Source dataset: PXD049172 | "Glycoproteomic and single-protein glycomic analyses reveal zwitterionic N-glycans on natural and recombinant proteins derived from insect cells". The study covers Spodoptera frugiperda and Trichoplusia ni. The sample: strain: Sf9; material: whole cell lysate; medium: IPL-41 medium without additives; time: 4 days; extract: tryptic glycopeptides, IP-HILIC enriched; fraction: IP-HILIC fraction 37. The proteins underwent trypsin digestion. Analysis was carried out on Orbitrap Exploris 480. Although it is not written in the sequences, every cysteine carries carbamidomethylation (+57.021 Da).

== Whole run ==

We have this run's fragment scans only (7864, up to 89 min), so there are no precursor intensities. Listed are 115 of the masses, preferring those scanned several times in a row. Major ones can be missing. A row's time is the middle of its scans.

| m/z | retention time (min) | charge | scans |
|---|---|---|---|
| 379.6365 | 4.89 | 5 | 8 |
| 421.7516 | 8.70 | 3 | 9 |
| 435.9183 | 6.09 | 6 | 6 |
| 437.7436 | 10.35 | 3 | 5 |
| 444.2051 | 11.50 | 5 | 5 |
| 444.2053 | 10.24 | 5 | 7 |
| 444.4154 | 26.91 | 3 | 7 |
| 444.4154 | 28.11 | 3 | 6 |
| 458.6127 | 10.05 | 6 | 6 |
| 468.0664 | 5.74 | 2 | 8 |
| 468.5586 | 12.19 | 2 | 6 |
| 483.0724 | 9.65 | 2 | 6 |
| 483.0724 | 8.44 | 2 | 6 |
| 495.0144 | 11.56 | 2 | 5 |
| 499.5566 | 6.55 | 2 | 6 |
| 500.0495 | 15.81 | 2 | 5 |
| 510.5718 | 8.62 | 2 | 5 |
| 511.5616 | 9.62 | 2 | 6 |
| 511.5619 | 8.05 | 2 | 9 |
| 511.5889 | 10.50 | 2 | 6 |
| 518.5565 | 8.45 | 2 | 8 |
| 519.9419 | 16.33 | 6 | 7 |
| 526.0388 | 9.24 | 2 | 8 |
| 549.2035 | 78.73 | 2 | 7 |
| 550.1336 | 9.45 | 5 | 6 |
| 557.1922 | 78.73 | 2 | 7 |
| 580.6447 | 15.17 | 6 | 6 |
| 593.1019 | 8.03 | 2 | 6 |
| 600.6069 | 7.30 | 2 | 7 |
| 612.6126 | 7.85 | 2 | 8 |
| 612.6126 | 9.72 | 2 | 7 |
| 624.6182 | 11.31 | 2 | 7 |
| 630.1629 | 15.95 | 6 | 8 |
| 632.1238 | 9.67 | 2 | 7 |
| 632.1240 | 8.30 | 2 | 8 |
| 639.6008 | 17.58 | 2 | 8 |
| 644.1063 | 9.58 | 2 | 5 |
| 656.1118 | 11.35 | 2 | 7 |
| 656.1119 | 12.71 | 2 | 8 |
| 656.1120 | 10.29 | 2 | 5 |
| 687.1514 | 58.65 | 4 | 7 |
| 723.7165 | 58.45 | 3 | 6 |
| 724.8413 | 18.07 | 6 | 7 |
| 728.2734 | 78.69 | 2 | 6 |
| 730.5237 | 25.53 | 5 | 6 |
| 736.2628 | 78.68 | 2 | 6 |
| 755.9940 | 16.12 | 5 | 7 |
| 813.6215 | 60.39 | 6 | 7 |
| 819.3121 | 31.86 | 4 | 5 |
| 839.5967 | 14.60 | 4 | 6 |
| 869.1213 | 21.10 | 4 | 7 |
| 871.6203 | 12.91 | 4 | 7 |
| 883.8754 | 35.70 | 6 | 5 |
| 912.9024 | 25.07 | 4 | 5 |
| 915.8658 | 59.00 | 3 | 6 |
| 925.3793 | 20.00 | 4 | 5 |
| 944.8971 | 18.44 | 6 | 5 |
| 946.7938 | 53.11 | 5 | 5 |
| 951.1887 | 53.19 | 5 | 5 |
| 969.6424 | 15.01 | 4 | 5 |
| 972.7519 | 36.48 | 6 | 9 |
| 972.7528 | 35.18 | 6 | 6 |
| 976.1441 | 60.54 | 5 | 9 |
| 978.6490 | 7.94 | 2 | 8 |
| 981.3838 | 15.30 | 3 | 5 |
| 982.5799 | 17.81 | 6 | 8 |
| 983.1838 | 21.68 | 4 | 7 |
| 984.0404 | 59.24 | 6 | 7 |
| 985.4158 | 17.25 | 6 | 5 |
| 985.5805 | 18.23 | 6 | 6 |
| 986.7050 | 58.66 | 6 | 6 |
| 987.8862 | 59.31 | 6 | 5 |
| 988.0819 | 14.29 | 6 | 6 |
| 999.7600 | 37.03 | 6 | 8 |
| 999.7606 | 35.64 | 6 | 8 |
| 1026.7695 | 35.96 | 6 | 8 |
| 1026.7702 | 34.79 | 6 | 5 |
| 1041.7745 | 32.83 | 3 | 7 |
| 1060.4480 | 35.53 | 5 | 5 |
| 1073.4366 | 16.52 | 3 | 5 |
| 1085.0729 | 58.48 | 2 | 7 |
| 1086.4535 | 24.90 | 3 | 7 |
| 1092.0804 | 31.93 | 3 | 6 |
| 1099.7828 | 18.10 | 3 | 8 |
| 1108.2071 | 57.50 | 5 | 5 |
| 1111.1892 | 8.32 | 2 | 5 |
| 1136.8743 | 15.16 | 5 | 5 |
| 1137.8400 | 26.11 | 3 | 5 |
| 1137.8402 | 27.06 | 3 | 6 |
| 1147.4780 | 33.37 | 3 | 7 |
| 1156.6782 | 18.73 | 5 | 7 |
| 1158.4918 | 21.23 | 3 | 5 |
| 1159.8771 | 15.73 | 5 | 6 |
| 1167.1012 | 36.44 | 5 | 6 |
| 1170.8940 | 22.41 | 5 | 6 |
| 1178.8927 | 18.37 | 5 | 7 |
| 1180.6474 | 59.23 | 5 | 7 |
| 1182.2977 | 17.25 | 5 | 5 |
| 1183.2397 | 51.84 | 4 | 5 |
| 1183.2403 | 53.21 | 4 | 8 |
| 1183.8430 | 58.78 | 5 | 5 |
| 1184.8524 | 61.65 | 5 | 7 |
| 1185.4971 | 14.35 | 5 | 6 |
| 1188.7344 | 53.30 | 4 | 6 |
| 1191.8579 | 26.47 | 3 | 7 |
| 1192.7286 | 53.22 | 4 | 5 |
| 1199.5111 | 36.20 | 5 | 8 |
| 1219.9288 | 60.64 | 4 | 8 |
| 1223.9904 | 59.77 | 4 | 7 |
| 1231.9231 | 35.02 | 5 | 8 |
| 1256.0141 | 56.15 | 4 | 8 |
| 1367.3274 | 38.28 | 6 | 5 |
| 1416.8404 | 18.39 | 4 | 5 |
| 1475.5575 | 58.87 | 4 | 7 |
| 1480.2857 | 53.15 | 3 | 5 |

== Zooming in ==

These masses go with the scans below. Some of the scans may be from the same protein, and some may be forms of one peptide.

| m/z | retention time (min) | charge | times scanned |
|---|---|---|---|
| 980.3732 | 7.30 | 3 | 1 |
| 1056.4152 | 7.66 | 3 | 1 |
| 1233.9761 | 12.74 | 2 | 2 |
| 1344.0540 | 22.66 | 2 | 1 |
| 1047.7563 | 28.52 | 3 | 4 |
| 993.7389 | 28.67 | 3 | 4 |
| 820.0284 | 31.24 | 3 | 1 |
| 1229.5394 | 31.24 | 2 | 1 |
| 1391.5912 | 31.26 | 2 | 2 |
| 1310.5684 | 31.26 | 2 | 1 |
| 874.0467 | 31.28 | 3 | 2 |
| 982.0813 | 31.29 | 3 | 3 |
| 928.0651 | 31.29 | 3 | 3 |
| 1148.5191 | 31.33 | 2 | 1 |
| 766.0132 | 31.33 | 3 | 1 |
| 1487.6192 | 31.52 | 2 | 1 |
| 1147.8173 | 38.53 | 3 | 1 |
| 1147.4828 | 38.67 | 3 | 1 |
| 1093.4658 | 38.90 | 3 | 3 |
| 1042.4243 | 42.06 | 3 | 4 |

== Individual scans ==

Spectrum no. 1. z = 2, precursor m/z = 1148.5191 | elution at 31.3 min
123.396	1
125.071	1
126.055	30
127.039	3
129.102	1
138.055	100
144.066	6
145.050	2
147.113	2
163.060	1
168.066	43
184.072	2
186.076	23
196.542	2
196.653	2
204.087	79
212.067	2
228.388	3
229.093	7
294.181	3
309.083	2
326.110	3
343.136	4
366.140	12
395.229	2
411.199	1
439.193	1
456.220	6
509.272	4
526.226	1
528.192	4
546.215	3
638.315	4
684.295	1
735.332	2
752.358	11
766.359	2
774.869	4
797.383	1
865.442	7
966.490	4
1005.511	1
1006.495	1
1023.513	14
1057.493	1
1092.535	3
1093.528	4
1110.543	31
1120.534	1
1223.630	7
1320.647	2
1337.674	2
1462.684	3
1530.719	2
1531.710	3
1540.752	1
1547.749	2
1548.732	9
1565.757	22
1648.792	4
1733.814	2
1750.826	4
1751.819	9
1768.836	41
Interpreted peaks:
147.113,y1+
294.181,y2+
395.229,y3+
509.272,y4+
638.315,y5+
752.358,y6+
865.442,y7+
966.490,y8+
1023.513,y9+
1110.543,y10+
1223.630,y11+
1337.674,y12+
229.093,b2+
343.136,b3+
456.220,b4+
1057.493,b10+
129.102,y1-H2O+
735.332,y6-NH3+
1092.535,y10-H2O+
1320.647,y12-NH3+
212.067,b2-NH3+
326.110,b3-NH3+
439.193,b4-NH3+
526.226,b5-NH3+
684.295,b7-NH3+
797.383,b8-NH3+
138.055,oxonium HexNAc fragment
144.066,oxonium HexNAc fragment
168.066,oxonium HexNAc-2H2O
186.076,oxonium HexNAc-H2O
204.087,oxonium HexNAc
366.140,oxonium HexHexNAc
528.192,oxonium Hex2HexNAc
1565.757,Y0+
1768.836,Y1+
Rank 1: NNN[Glycan:HexNAc2Hex2]ISGTLNENTFK (prob. 0.90)
Source protein: SFRICE_040026 (SFRICE_040026, A0A2H1WNK9)

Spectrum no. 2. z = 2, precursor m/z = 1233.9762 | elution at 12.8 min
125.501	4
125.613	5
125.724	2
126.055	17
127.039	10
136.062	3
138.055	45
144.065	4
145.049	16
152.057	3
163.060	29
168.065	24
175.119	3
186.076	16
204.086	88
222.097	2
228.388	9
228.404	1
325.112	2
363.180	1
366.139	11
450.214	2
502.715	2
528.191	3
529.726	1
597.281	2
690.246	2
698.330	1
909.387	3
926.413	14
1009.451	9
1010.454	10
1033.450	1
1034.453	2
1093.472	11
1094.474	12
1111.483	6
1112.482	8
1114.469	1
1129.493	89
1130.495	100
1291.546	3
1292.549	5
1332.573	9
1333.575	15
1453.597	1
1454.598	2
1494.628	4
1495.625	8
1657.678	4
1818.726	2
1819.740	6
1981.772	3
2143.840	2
Interpreted peaks:
175.119,y1+
363.180,y3+
450.214,y4+
597.281,y5+
698.330,y6+
138.055,oxonium HexNAc fragment
144.065,oxonium HexNAc fragment
168.065,oxonium HexNAc-2H2O
186.076,oxonium HexNAc-H2O
204.086,oxonium HexNAc
366.139,oxonium HexHexNAc
528.191,oxonium Hex2HexNAc
926.413,Y0+
1129.493,Y1+
1332.573,Y2+
1494.628,Y3+
1818.726,Y5+
1130.495,Y1+ iso1
1333.575,Y2+ iso1
Rank 1: N[Glycan:HexNAc2Hex7]NTFSGMR (prob. 0.90)
Source protein: SFRICE_040026 (SFRICE_040026, A0A2H1WNK9)

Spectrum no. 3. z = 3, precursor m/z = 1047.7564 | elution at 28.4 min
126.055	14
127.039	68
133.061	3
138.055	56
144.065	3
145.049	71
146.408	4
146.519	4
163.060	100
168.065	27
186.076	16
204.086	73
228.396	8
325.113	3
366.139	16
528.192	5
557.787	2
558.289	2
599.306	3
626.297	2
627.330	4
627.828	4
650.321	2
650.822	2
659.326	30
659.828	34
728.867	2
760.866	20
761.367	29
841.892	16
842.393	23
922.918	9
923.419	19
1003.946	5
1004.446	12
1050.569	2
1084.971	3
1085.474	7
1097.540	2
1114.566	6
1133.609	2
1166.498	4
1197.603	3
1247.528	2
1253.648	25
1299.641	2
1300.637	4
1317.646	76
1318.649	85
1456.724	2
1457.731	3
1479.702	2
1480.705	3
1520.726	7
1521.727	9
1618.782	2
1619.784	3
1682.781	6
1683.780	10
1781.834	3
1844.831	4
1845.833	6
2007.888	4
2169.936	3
Interpreted peaks: nothing assigned
Rank 1: no reliable match

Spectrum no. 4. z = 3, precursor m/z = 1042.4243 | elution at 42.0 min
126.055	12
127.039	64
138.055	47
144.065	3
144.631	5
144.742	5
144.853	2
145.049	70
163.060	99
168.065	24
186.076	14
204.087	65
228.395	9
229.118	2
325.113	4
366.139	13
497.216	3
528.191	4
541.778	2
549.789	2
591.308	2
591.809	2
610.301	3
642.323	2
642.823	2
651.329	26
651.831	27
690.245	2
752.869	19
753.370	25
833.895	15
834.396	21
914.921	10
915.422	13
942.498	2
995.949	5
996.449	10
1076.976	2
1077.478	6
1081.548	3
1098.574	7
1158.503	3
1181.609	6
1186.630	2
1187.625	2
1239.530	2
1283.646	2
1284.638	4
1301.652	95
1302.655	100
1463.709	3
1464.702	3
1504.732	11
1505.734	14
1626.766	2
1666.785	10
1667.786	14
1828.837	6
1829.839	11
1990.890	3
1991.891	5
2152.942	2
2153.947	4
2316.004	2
Interpreted peaks:
229.118,b2+
497.216,b4+
610.301,b5+
138.055,oxonium HexNAc fragment
144.065,oxonium HexNAc fragment
168.065,oxonium HexNAc-2H2O
186.076,oxonium HexNAc-H2O
204.087,oxonium HexNAc
366.139,oxonium HexHexNAc
528.191,oxonium Hex2HexNAc
549.789,Y0++
651.329,Y1++
752.869,Y2++
833.895,Y3++
914.921,Y4++
995.949,Y5++
1098.574,Y0+
1301.652,Y1+
1504.732,Y2+
1666.785,Y3+
1828.837,Y4+
1990.890,Y5+
651.831,Y1++ iso1
753.370,Y2++ iso1
834.396,Y3++ iso1
915.422,Y4++ iso1
996.449,Y5++ iso1
1302.655,Y1+ iso1
1505.734,Y2+ iso1
1667.786,Y3+ iso1
1829.839,Y4+ iso1
1991.891,Y5+ iso1
Rank 1: DLMHLN[Glycan:HexNAc2Hex10]LSR (prob. 0.90)
Source protein: SFRICE_040026 (SFRICE_040026, A0A2H1WNK9)

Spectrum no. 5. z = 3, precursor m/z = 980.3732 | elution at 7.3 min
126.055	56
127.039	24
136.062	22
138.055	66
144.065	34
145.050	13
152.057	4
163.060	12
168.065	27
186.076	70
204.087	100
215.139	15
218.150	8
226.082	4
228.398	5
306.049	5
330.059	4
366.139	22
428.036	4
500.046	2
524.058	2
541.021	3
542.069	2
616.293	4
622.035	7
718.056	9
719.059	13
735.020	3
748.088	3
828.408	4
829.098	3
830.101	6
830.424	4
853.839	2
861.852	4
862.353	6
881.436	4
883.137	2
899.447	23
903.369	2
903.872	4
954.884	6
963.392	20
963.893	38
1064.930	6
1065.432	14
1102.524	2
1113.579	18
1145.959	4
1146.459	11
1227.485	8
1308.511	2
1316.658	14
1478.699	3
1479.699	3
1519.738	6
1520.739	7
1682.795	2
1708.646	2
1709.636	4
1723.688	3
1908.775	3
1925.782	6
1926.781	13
Interpreted peaks: nothing assigned
Rank 1: unassigned

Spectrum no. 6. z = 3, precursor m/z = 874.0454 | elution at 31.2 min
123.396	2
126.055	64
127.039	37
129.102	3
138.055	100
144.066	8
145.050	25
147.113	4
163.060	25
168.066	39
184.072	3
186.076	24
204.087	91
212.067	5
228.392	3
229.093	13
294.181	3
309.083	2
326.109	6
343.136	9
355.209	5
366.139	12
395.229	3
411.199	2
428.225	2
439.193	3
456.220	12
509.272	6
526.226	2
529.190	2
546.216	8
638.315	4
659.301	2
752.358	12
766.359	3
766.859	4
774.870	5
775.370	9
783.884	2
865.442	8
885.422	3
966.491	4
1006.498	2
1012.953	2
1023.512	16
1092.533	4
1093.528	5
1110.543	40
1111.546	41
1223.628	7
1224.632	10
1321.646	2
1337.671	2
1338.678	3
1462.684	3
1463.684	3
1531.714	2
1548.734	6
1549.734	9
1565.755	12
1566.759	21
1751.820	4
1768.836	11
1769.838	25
Interpreted peaks:
147.113,y1+
294.181,y2+
395.229,y3+
509.272,y4+
638.315,y5+
752.358,y6+
865.442,y7+
966.491,y8+
1023.512,y9+
1110.543,y10+
1223.628,y11+
1337.671,y12+
229.093,b2+
343.136,b3+
456.220,b4+
129.102,y1-H2O+
1092.533,y10-H2O+
212.067,b2-NH3+
326.109,b3-NH3+
439.193,b4-NH3+
526.226,b5-NH3+
428.225,a4+
138.055,oxonium HexNAc fragment
144.066,oxonium HexNAc fragment
168.066,oxonium HexNAc-2H2O
186.076,oxonium HexNAc-H2O
204.087,oxonium HexNAc
366.139,oxonium HexHexNAc
1565.755,Y0+
1768.836,Y1+
1093.528,y10-H2O+ iso1
1111.546,y10+ iso1
1224.632,y11+ iso1
1338.678,y12+ iso1
1566.759,Y0+ iso1
Rank 1: NNN[Glycan:HexNAc2Hex4]ISGTLNENTFK (prob. 0.90)
Source protein: SFRICE_040026 (SFRICE_040026, A0A2H1WNK9)

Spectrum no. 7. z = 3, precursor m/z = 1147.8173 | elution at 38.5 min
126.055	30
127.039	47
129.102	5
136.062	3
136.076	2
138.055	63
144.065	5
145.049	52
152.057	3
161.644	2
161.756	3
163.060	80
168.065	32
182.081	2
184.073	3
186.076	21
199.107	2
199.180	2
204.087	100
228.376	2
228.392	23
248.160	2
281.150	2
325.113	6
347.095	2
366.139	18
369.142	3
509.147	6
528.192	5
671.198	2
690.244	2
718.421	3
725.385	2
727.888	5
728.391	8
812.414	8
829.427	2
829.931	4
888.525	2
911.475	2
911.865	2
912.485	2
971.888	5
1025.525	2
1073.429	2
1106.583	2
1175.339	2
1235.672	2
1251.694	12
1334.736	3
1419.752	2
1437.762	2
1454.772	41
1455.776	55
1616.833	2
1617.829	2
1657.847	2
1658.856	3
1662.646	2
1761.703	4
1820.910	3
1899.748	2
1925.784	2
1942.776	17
Interpreted peaks:
248.160,y2+
725.385,y6+
812.414,y7+
911.475,y8+
1025.525,y9+
728.391,b7+
129.102,y1-H2O+
199.180,a2+
138.055,oxonium HexNAc fragment
144.065,oxonium HexNAc fragment
168.065,oxonium HexNAc-2H2O
186.076,oxonium HexNAc-H2O
204.087,oxonium HexNAc
366.139,oxonium HexHexNAc
528.192,oxonium Hex2HexNAc
727.888,Y1++
829.427,Y2++
1251.694,Y0+
1454.772,Y1+
1657.847,Y2+
136.076,imm(Y)
829.931,Y2++ iso1
912.485,y8+ iso1
1455.776,Y1+ iso1
1658.856,Y2+ iso1
Rank 1: LLN[Glycan:HexNAc2Hex11]VSSNYLTK selected as M+1 (prob. 0.90)
Source protein: SFRICE_040026 (SFRICE_040026, A0A2H1WNK9)

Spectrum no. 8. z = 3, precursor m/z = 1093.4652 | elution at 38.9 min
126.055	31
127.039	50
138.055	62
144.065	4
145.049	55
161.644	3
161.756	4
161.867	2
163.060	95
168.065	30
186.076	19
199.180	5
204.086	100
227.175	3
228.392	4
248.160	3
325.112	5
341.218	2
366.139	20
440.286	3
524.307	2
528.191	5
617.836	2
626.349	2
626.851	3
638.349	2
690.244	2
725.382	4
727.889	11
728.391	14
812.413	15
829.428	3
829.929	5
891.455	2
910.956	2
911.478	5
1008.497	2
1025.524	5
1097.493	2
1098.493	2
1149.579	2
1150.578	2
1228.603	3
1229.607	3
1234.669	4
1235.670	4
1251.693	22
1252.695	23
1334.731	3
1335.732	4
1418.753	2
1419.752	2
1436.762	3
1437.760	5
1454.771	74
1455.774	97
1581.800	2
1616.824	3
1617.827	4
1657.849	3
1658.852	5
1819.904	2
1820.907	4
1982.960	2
Interpreted peaks:
248.160,y2+
524.307,y4+
638.349,y5+
725.382,y6+
812.413,y7+
911.478,y8+
1025.524,y9+
227.175,b2+
341.218,b3+
440.286,b4+
728.391,b7+
891.455,b8+
1008.497,y9-NH3+
199.180,a2+
138.055,oxonium HexNAc fragment
144.065,oxonium HexNAc fragment
168.065,oxonium HexNAc-2H2O
186.076,oxonium HexNAc-H2O
204.086,oxonium HexNAc
366.139,oxonium HexHexNAc
528.191,oxonium Hex2HexNAc
626.349,Y0++
727.889,Y1++
829.428,Y2++
1251.693,Y0+
1454.771,Y1+
1657.849,Y2+
1819.904,Y3+
626.851,Y0++ iso1
829.929,Y2++ iso1
1252.695,Y0+ iso1
1455.774,Y1+ iso1
1658.852,Y2+ iso1
1820.907,Y3+ iso1
Rank 1: LLN[Glycan:HexNAc2Hex10]VSSNYLTK (prob. 0.90)
Source protein: SFRICE_040026 (SFRICE_040026, A0A2H1WNK9)

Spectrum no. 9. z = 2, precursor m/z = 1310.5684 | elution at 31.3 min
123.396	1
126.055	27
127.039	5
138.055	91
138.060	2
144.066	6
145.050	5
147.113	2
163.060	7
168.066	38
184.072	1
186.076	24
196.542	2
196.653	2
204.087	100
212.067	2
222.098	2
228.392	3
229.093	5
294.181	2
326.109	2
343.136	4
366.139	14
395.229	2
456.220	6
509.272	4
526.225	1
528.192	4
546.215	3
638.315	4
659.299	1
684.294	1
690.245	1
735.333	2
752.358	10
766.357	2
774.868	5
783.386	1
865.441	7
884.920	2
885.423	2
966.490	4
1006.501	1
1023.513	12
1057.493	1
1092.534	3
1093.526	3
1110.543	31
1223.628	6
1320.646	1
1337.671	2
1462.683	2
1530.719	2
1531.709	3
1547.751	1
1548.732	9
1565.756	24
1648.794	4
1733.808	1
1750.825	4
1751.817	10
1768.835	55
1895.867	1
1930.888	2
Interpreted peaks:
147.113,y1+
294.181,y2+
395.229,y3+
509.272,y4+
638.315,y5+
752.358,y6+
865.441,y7+
966.490,y8+
1023.513,y9+
1110.543,y10+
1223.628,y11+
1337.671,y12+
229.093,b2+
343.136,b3+
456.220,b4+
1057.493,b10+
735.333,y6-NH3+
1092.534,y10-H2O+
1093.526,y10-NH3+
1320.646,y12-NH3+
212.067,b2-NH3+
326.109,b3-NH3+
526.225,b5-NH3+
684.294,b7-NH3+
138.055,oxonium HexNAc fragment
144.066,oxonium HexNAc fragment
168.066,oxonium HexNAc-2H2O
186.076,oxonium HexNAc-H2O
204.087,oxonium HexNAc
366.139,oxonium HexHexNAc
528.192,oxonium Hex2HexNAc
783.386,Y0++
884.920,Y1++
1565.756,Y0+
1768.835,Y1+
885.423,Y1++ iso1
Rank 1: NNN[Glycan:HexNAc2Hex4]ISGTLNENTFK (prob. 0.90)
Source protein: SFRICE_040026 (SFRICE_040026, A0A2H1WNK9)

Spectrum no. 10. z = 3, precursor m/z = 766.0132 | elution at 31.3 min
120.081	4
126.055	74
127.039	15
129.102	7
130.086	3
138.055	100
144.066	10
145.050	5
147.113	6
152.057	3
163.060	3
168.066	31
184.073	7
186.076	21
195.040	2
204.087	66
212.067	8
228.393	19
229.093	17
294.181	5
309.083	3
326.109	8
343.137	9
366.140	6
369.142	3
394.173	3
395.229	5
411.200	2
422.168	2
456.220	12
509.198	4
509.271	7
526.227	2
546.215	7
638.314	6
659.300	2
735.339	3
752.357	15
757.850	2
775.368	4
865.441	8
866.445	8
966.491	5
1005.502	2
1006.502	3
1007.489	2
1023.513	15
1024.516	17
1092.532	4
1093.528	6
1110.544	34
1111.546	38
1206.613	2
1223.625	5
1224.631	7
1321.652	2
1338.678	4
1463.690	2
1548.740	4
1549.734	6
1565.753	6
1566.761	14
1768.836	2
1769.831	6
Interpreted peaks:
147.113,y1+
294.181,y2+
395.229,y3+
509.271,y4+
638.314,y5+
752.357,y6+
865.441,y7+
966.491,y8+
1023.513,y9+
1110.544,y10+
1223.625,y11+
229.093,b2+
343.137,b3+
456.220,b4+
129.102,y1-H2O+
130.086,y1-NH3+
1005.502,y9-H2O+
1092.532,y10-H2O+
212.067,b2-NH3+
326.109,b3-NH3+
526.227,b5-NH3+
138.055,oxonium HexNAc fragment
144.066,oxonium HexNAc fragment
168.066,oxonium HexNAc-2H2O
186.076,oxonium HexNAc-H2O
204.087,oxonium HexNAc
366.140,oxonium HexHexNAc
1565.753,Y0+
1768.836,Y1+
120.081,imm(F)
866.445,y7+ iso1
1024.516,y9+ iso1
1111.546,y10+ iso1
1224.631,y11+ iso1
Rank 1: NNN[Glycan:HexNAc2Hex2]ISGTLNENTFK (prob. 0.90)
Source protein: SFRICE_040026 (SFRICE_040026, A0A2H1WNK9)

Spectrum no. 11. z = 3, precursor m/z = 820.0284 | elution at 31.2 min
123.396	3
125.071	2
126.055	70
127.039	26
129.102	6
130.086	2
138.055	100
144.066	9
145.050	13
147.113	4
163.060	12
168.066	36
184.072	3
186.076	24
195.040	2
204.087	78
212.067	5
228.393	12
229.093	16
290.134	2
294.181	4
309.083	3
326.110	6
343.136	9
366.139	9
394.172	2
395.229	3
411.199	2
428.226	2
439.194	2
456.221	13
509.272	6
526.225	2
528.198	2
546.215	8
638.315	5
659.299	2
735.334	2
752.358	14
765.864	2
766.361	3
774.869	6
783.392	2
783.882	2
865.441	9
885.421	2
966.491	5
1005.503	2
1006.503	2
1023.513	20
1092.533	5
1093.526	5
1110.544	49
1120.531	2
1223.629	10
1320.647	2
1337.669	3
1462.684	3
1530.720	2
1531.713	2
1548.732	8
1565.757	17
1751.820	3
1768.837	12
Interpreted peaks:
147.113,y1+
294.181,y2+
395.229,y3+
509.272,y4+
638.315,y5+
752.358,y6+
865.441,y7+
966.491,y8+
1023.513,y9+
1110.544,y10+
1223.629,y11+
1337.669,y12+
229.093,b2+
343.136,b3+
456.221,b4+
129.102,y1-H2O+
130.086,y1-NH3+
735.334,y6-NH3+
1005.503,y9-H2O+
1092.533,y10-H2O+
1093.526,y10-NH3+
1320.647,y12-NH3+
212.067,b2-NH3+
326.110,b3-NH3+
439.194,b4-NH3+
526.225,b5-NH3+
428.226,a4+
138.055,oxonium HexNAc fragment
144.066,oxonium HexNAc fragment
168.066,oxonium HexNAc-2H2O
186.076,oxonium HexNAc-H2O
204.087,oxonium HexNAc
366.139,oxonium HexHexNAc
528.198,oxonium Hex2HexNAc
1565.757,Y0+
1768.837,Y1+
1006.503,y9-H2O+ iso1
Rank 1: NNN[Glycan:HexNAc2Hex3]ISGTLNENTFK (prob. 0.90)
Source protein: SFRICE_040026 (SFRICE_040026, A0A2H1WNK9)

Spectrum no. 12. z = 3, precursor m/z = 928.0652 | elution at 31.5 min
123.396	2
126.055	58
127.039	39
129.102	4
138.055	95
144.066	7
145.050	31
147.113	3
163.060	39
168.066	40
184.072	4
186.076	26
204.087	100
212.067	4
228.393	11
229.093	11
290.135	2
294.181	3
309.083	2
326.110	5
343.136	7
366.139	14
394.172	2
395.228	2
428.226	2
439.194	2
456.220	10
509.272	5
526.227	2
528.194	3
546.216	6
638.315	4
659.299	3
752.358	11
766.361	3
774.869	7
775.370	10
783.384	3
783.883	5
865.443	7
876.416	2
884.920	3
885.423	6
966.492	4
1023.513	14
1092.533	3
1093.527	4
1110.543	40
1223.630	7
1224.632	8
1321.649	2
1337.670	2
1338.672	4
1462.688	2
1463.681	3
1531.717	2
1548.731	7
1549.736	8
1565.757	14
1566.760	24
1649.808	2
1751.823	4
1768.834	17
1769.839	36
Interpreted peaks:
147.113,y1+
294.181,y2+
395.228,y3+
509.272,y4+
638.315,y5+
752.358,y6+
865.443,y7+
966.492,y8+
1023.513,y9+
1110.543,y10+
1223.630,y11+
1337.670,y12+
229.093,b2+
343.136,b3+
456.220,b4+
129.102,y1-H2O+
1092.533,y10-H2O+
1093.527,y10-NH3+
212.067,b2-NH3+
326.110,b3-NH3+
439.194,b4-NH3+
526.227,b5-NH3+
428.226,a4+
138.055,oxonium HexNAc fragment
144.066,oxonium HexNAc fragment
168.066,oxonium HexNAc-2H2O
186.076,oxonium HexNAc-H2O
204.087,oxonium HexNAc
366.139,oxonium HexHexNAc
528.194,oxonium Hex2HexNAc
783.384,Y0++
884.920,Y1++
1565.757,Y0+
1768.834,Y1+
783.883,Y0++ iso1
885.423,Y1++ iso1
1224.632,y11+ iso1
1338.672,y12+ iso1
1566.760,Y0+ iso1
Rank 1: NNN[Glycan:HexNAc2Hex5]ISGTLNENTFK (prob. 0.90)
Source protein: SFRICE_040026 (SFRICE_040026, A0A2H1WNK9)

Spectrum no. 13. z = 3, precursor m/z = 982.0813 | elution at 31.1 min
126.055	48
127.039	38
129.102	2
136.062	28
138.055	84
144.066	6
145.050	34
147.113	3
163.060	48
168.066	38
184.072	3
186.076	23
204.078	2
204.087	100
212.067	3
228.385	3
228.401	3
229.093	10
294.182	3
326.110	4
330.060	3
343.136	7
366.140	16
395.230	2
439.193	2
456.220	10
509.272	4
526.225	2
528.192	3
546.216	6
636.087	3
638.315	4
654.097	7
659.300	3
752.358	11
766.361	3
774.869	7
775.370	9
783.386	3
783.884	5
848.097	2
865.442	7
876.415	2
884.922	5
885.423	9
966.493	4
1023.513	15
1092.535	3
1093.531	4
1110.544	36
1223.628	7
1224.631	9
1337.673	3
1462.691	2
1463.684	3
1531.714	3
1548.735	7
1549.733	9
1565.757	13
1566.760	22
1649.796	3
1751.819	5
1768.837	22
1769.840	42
Interpreted peaks:
147.113,y1+
294.182,y2+
395.230,y3+
509.272,y4+
638.315,y5+
752.358,y6+
865.442,y7+
966.493,y8+
1023.513,y9+
1110.544,y10+
1223.628,y11+
1337.673,y12+
229.093,b2+
343.136,b3+
456.220,b4+
129.102,y1-H2O+
1092.535,y10-H2O+
212.067,b2-NH3+
326.110,b3-NH3+
439.193,b4-NH3+
526.225,b5-NH3+
138.055,oxonium HexNAc fragment
144.066,oxonium HexNAc fragment
168.066,oxonium HexNAc-2H2O
186.076,oxonium HexNAc-H2O
204.087,oxonium HexNAc
366.140,oxonium HexHexNAc
528.192,oxonium Hex2HexNAc
783.386,Y0++
884.922,Y1++
1565.757,Y0+
1768.837,Y1+
783.884,Y0++ iso1
885.423,Y1++ iso1
1224.631,y11+ iso1
1566.760,Y0+ iso1
1769.840,Y1+ iso1
Rank 1: NNN[Glycan:HexNAc2Hex6]ISGTLNENTFK (prob. 0.90)
Source protein: SFRICE_040026 (SFRICE_040026, A0A2H1WNK9)

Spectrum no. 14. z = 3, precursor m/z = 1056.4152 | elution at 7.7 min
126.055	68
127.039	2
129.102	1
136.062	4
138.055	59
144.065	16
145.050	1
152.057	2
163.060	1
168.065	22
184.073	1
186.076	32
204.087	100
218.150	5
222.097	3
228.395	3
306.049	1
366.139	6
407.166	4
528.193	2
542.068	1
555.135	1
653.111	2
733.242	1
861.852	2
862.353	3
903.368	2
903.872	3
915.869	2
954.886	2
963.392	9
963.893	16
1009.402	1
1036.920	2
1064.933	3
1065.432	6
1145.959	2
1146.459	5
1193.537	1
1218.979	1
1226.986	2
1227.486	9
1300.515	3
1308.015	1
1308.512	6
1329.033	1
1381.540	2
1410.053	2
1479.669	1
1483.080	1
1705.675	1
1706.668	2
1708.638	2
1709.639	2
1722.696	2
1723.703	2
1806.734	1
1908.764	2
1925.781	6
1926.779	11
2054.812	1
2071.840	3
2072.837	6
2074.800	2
Interpreted peaks: nothing assigned
Rank 1: not identified

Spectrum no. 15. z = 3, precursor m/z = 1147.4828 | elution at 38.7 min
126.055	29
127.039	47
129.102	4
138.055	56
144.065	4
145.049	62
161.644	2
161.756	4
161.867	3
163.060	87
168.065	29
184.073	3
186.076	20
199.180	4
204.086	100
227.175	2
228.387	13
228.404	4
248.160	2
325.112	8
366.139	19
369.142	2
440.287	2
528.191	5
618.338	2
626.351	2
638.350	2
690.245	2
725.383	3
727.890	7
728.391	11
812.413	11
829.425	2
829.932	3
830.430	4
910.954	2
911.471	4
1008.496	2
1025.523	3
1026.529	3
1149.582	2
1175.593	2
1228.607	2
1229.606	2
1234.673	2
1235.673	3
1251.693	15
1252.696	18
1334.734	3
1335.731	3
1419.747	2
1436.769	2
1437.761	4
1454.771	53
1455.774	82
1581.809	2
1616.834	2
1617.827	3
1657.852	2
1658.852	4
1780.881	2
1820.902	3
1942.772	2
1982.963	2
Interpreted peaks:
248.160,y2+
638.350,y5+
725.383,y6+
812.413,y7+
1025.523,y9+
227.175,b2+
440.287,b4+
728.391,b7+
129.102,y1-H2O+
1008.496,y9-NH3+
199.180,a2+
138.055,oxonium HexNAc fragment
144.065,oxonium HexNAc fragment
168.065,oxonium HexNAc-2H2O
186.076,oxonium HexNAc-H2O
204.086,oxonium HexNAc
366.139,oxonium HexHexNAc
528.191,oxonium Hex2HexNAc
626.351,Y0++
727.890,Y1++
829.425,Y2++
1251.693,Y0+
1454.771,Y1+
1657.852,Y2+
829.932,Y2++ iso1
830.430,Y2++ iso2
1026.529,y9+ iso1
1252.696,Y0+ iso1
1455.774,Y1+ iso1
Rank 1: LLN[Glycan:HexNAc2Hex11]VSSNYLTK (prob. 0.90)
Source protein: SFRICE_040026 (SFRICE_040026, A0A2H1WNK9)

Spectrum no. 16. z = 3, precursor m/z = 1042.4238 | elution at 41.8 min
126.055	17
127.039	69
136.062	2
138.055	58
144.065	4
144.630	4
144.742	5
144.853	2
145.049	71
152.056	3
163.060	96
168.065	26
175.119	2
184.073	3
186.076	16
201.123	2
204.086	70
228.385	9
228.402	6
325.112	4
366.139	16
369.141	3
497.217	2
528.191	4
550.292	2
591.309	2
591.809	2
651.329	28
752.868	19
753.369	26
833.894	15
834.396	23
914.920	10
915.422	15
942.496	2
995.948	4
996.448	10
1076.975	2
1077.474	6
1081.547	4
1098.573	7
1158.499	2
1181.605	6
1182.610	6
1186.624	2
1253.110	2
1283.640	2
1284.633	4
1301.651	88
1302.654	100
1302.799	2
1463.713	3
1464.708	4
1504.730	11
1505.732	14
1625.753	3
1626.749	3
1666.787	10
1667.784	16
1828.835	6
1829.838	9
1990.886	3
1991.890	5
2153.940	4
Interpreted peaks:
175.119,y1+
497.217,b4+
201.123,a2+
138.055,oxonium HexNAc fragment
144.065,oxonium HexNAc fragment
168.065,oxonium HexNAc-2H2O
186.076,oxonium HexNAc-H2O
204.086,oxonium HexNAc
366.139,oxonium HexHexNAc
528.191,oxonium Hex2HexNAc
651.329,Y1++
752.868,Y2++
833.894,Y3++
914.920,Y4++
995.948,Y5++
1098.573,Y0+
1301.651,Y1+
1504.730,Y2+
1666.787,Y3+
1828.835,Y4+
1990.886,Y5+
753.369,Y2++ iso1
834.396,Y3++ iso1
915.422,Y4++ iso1
996.448,Y5++ iso1
1302.654,Y1+ iso1
1505.732,Y2+ iso1
1667.784,Y3+ iso1
1829.838,Y4+ iso1
1991.890,Y5+ iso1
Rank 1: DLMHLN[Glycan:HexNAc2Hex10]LSR (prob. 0.90)
Source protein: SFRICE_040026 (SFRICE_040026, A0A2H1WNK9)

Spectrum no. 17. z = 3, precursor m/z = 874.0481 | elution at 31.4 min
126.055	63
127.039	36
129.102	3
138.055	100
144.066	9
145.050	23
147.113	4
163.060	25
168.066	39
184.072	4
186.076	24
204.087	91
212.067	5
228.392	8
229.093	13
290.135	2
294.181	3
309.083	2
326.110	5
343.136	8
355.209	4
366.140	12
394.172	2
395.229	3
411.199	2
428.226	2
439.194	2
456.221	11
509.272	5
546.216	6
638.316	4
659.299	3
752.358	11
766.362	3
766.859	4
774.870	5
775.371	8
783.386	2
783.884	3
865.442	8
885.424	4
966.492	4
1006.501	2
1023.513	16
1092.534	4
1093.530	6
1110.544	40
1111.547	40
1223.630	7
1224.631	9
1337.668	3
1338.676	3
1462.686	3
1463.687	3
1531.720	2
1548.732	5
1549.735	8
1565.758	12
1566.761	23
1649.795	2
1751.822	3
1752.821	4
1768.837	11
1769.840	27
Interpreted peaks:
147.113,y1+
294.181,y2+
395.229,y3+
509.272,y4+
638.316,y5+
752.358,y6+
865.442,y7+
966.492,y8+
1023.513,y9+
1110.544,y10+
1223.630,y11+
1337.668,y12+
229.093,b2+
343.136,b3+
456.221,b4+
129.102,y1-H2O+
1092.534,y10-H2O+
212.067,b2-NH3+
326.110,b3-NH3+
439.194,b4-NH3+
428.226,a4+
138.055,oxonium HexNAc fragment
144.066,oxonium HexNAc fragment
168.066,oxonium HexNAc-2H2O
186.076,oxonium HexNAc-H2O
204.087,oxonium HexNAc
366.140,oxonium HexHexNAc
783.386,Y0++
1565.758,Y0+
1768.837,Y1+
783.884,Y0++ iso1
1111.547,y10+ iso1
1224.631,y11+ iso1
1338.676,y12+ iso1
1566.761,Y0+ iso1
Rank 1: NNN[Glycan:HexNAc2Hex4]ISGTLNENTFK (prob. 0.90)
Source protein: SFRICE_040026 (SFRICE_040026, A0A2H1WNK9)

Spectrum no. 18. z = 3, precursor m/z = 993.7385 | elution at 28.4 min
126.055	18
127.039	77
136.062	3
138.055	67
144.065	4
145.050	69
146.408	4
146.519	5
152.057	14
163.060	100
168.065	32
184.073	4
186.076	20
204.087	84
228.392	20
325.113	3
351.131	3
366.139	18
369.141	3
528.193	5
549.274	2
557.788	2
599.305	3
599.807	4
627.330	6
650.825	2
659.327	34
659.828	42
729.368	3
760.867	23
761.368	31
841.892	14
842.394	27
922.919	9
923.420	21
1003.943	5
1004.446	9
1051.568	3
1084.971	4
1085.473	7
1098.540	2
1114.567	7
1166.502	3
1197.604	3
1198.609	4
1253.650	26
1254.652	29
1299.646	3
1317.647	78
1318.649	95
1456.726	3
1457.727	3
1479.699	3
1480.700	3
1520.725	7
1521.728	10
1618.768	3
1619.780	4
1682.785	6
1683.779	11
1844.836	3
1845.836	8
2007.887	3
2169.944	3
Interpreted peaks: nothing assigned
Rank 1: no reliable match

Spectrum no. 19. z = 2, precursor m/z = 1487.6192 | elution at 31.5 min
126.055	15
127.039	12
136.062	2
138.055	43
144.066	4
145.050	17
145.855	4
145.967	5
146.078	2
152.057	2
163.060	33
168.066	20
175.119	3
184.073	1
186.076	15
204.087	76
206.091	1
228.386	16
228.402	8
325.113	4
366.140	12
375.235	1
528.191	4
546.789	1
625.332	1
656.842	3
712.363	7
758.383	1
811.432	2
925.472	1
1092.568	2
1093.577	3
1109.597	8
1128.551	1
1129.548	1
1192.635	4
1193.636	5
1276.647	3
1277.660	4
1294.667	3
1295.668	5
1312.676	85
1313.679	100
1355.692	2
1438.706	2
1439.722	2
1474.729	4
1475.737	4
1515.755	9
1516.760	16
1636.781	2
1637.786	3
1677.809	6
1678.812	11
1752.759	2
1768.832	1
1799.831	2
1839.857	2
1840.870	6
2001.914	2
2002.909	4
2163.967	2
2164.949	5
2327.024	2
Interpreted peaks:
175.119,y1+
375.235,y3+
625.332,y5+
712.363,y6+
811.432,y7+
925.472,y8+
138.055,oxonium HexNAc fragment
144.066,oxonium HexNAc fragment
168.066,oxonium HexNAc-2H2O
186.076,oxonium HexNAc-H2O
204.087,oxonium HexNAc
366.140,oxonium HexHexNAc
528.191,oxonium Hex2HexNAc
656.842,Y1++
758.383,Y2++
1109.597,Y0+
1312.676,Y1+
1515.755,Y2+
1677.809,Y3+
1839.857,Y4+
2001.914,Y5+
1313.679,Y1+ iso1
1516.760,Y2+ iso1
1678.812,Y3+ iso1
2002.909,Y5+ iso1
Rank 1: AIN[Glycan:HexNAc2Hex9]VSSYTVR (prob. 0.90)
Source protein: SFRICE_040026 (SFRICE_040026, A0A2H1WNK9)

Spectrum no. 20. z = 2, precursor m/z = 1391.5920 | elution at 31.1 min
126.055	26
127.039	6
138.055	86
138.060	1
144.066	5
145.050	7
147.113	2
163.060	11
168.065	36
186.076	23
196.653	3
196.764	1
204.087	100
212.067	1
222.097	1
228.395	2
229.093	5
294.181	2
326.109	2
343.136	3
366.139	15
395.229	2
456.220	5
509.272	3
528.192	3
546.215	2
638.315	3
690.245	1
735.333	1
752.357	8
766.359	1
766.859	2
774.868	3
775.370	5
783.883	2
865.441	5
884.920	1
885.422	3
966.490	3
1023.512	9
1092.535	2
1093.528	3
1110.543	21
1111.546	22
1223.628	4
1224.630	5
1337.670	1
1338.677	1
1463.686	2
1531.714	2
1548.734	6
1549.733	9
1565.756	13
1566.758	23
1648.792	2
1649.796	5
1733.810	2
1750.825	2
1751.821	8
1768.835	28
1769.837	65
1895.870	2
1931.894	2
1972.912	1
Interpreted peaks:
147.113,y1+
294.181,y2+
395.229,y3+
509.272,y4+
638.315,y5+
752.357,y6+
865.441,y7+
966.490,y8+
1023.512,y9+
1110.543,y10+
1223.628,y11+
1337.670,y12+
229.093,b2+
343.136,b3+
456.220,b4+
735.333,y6-NH3+
1092.535,y10-H2O+
212.067,b2-NH3+
326.109,b3-NH3+
138.055,oxonium HexNAc fragment
144.066,oxonium HexNAc fragment
168.065,oxonium HexNAc-2H2O
186.076,oxonium HexNAc-H2O
204.087,oxonium HexNAc
366.139,oxonium HexHexNAc
528.192,oxonium Hex2HexNAc
884.920,Y1++
1565.756,Y0+
1768.835,Y1+
1111.546,y10+ iso1
1224.630,y11+ iso1
1338.677,y12+ iso1
1566.758,Y0+ iso1
Rank 1: NNN[Glycan:HexNAc2Hex5]ISGTLNENTFK (prob. 0.90)
Source protein: SFRICE_040026 (SFRICE_040026, A0A2H1WNK9)

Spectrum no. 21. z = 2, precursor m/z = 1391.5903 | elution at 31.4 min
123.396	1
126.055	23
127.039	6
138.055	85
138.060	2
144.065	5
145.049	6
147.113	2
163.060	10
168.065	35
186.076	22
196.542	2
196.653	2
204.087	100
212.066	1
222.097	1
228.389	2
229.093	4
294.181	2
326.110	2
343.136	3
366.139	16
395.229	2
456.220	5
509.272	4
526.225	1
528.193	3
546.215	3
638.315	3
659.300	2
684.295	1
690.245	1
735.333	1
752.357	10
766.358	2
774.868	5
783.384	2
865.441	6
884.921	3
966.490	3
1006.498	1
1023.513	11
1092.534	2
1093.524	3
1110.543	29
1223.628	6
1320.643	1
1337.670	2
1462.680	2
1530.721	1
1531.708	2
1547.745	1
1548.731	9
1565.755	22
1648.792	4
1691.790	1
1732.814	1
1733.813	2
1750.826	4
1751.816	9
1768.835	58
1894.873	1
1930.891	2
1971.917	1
Interpreted peaks:
147.113,y1+
294.181,y2+
395.229,y3+
509.272,y4+
638.315,y5+
752.357,y6+
865.441,y7+
966.490,y8+
1023.513,y9+
1110.543,y10+
1223.628,y11+
1337.670,y12+
229.093,b2+
343.136,b3+
456.220,b4+
735.333,y6-NH3+
1092.534,y10-H2O+
1093.524,y10-NH3+
1320.643,y12-NH3+
212.066,b2-NH3+
326.110,b3-NH3+
526.225,b5-NH3+
684.295,b7-NH3+
138.055,oxonium HexNAc fragment
144.065,oxonium HexNAc fragment
168.065,oxonium HexNAc-2H2O
186.076,oxonium HexNAc-H2O
204.087,oxonium HexNAc
366.139,oxonium HexHexNAc
528.193,oxonium Hex2HexNAc
783.384,Y0++
884.921,Y1++
1565.755,Y0+
1768.835,Y1+
1971.917,Y2+
Rank 1: NNN[Glycan:HexNAc2Hex5]ISGTLNENTFK (prob. 0.90)
Source protein: SFRICE_040026 (SFRICE_040026, A0A2H1WNK9)

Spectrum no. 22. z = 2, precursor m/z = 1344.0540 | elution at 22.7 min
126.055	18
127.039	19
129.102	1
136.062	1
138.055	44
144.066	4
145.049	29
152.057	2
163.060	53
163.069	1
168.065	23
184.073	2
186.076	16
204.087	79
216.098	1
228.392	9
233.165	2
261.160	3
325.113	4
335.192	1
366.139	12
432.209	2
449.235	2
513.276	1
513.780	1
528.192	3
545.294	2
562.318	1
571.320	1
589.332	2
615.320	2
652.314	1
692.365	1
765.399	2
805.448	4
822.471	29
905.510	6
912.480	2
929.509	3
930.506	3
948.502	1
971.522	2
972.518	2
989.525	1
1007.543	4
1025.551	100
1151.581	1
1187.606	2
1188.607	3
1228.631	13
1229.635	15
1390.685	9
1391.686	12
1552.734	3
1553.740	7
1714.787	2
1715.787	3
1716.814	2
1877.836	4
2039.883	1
Interpreted peaks:
335.192,y3+
449.235,y4+
562.318,y5+
261.160,b2+
589.332,b5+
129.102,y1-H2O+
432.209,y4-NH3+
545.294,y5-NH3+
692.365,y6-NH3+
571.320,b5-H2O+
233.165,a2+
138.055,oxonium HexNAc fragment
144.066,oxonium HexNAc fragment
168.065,oxonium HexNAc-2H2O
186.076,oxonium HexNAc-H2O
204.087,oxonium HexNAc
366.139,oxonium HexHexNAc
513.276,Y1++
528.192,oxonium Hex2HexNAc
822.471,Y0+
1025.551,Y1+
1228.631,Y2+
1390.685,Y3+
1552.734,Y4+
1714.787,Y5+
216.098,int NT
513.780,Y1++ iso1
1229.635,Y2+ iso1
1391.686,Y3+ iso1
1715.787,Y5+ iso1
Rank 1: LFLN[Glycan:HexNAc2Hex9]TSK (prob. 0.90)
Source protein: SFRICE_040026 (SFRICE_040026, A0A2H1WNK9)

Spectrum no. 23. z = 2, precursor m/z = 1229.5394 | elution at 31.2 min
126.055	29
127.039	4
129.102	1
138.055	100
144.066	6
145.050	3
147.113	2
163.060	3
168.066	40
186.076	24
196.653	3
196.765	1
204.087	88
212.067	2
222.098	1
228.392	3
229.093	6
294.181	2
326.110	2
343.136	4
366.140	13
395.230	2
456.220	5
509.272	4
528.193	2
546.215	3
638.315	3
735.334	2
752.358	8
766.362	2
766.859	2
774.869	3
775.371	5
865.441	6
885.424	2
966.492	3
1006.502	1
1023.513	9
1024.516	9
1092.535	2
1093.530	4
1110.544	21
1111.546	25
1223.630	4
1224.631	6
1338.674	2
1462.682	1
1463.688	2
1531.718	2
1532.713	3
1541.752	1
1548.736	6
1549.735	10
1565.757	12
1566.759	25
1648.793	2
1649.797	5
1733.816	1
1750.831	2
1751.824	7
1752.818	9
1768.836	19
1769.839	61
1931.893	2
Interpreted peaks:
147.113,y1+
294.181,y2+
395.230,y3+
509.272,y4+
638.315,y5+
752.358,y6+
865.441,y7+
966.492,y8+
1023.513,y9+
1110.544,y10+
1223.630,y11+
229.093,b2+
343.136,b3+
456.220,b4+
129.102,y1-H2O+
735.334,y6-NH3+
1092.535,y10-H2O+
212.067,b2-NH3+
326.110,b3-NH3+
138.055,oxonium HexNAc fragment
144.066,oxonium HexNAc fragment
168.066,oxonium HexNAc-2H2O
186.076,oxonium HexNAc-H2O
204.087,oxonium HexNAc
366.140,oxonium HexHexNAc
528.193,oxonium Hex2HexNAc
1565.757,Y0+
1768.836,Y1+
1024.516,y9+ iso1
1111.546,y10+ iso1
1224.631,y11+ iso1
Rank 1: NNN[Glycan:HexNAc2Hex3]ISGTLNENTFK (prob. 0.90)
Source protein: SFRICE_040026 (SFRICE_040026, A0A2H1WNK9)

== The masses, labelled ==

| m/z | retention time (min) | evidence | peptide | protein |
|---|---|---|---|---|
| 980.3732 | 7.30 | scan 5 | unknown | - |
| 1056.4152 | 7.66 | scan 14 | unknown | - |
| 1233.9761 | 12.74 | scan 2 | N[Glycan:HexNAc2Hex7]NTFSGMR | SFRICE_040026 (A0A2H1WNK9) |
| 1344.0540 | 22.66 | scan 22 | LFLN[Glycan:HexNAc2Hex9]TSK | SFRICE_040026 (A0A2H1WNK9) |
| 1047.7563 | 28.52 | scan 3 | unknown | - |
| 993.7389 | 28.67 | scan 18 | unknown | - |
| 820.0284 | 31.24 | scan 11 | NNN[Glycan:HexNAc2Hex3]ISGTLNENTFK | SFRICE_040026 (A0A2H1WNK9) |
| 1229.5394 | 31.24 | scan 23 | NNN[Glycan:HexNAc2Hex3]ISGTLNENTFK | SFRICE_040026 (A0A2H1WNK9) |
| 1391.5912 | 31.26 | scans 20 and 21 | NNN[Glycan:HexNAc2Hex5]ISGTLNENTFK | SFRICE_040026 (A0A2H1WNK9) |
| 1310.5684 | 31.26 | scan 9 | NNN[Glycan:HexNAc2Hex4]ISGTLNENTFK | SFRICE_040026 (A0A2H1WNK9) |
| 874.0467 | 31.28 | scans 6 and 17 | NNN[Glycan:HexNAc2Hex4]ISGTLNENTFK | SFRICE_040026 (A0A2H1WNK9) |
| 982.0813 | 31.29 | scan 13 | NNN[Glycan:HexNAc2Hex6]ISGTLNENTFK | SFRICE_040026 (A0A2H1WNK9) |
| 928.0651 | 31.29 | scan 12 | NNN[Glycan:HexNAc2Hex5]ISGTLNENTFK | SFRICE_040026 (A0A2H1WNK9) |
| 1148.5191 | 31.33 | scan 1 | NNN[Glycan:HexNAc2Hex2]ISGTLNENTFK | SFRICE_040026 (A0A2H1WNK9) |
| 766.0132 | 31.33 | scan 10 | NNN[Glycan:HexNAc2Hex2]ISGTLNENTFK | SFRICE_040026 (A0A2H1WNK9) |
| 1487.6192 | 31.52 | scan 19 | AIN[Glycan:HexNAc2Hex9]VSSYTVR | SFRICE_040026 (A0A2H1WNK9) |
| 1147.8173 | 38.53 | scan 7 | LLN[Glycan:HexNAc2Hex11]VSSNYLTK selected as M+1 | SFRICE_040026 (A0A2H1WNK9) |
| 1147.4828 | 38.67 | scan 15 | LLN[Glycan:HexNAc2Hex11]VSSNYLTK | SFRICE_040026 (A0A2H1WNK9) |
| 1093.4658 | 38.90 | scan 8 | LLN[Glycan:HexNAc2Hex10]VSSNYLTK | SFRICE_040026 (A0A2H1WNK9) |
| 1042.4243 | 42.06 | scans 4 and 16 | DLMHLN[Glycan:HexNAc2Hex10]LSR | SFRICE_040026 (A0A2H1WNK9) |

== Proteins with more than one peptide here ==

- Scans 1, 2, 4, 6, 7, 8, 9, 10, 11, 12, 13, 15, 16, 17, 19, 20, 21, 22 and 23: 6 peptides of SFRICE_040026 (SFRICE_040026, A0A2H1WNK9). These scans cover residues 350-363, 383-399, 598-604, 724-734 and 817-826 of its 938 residues.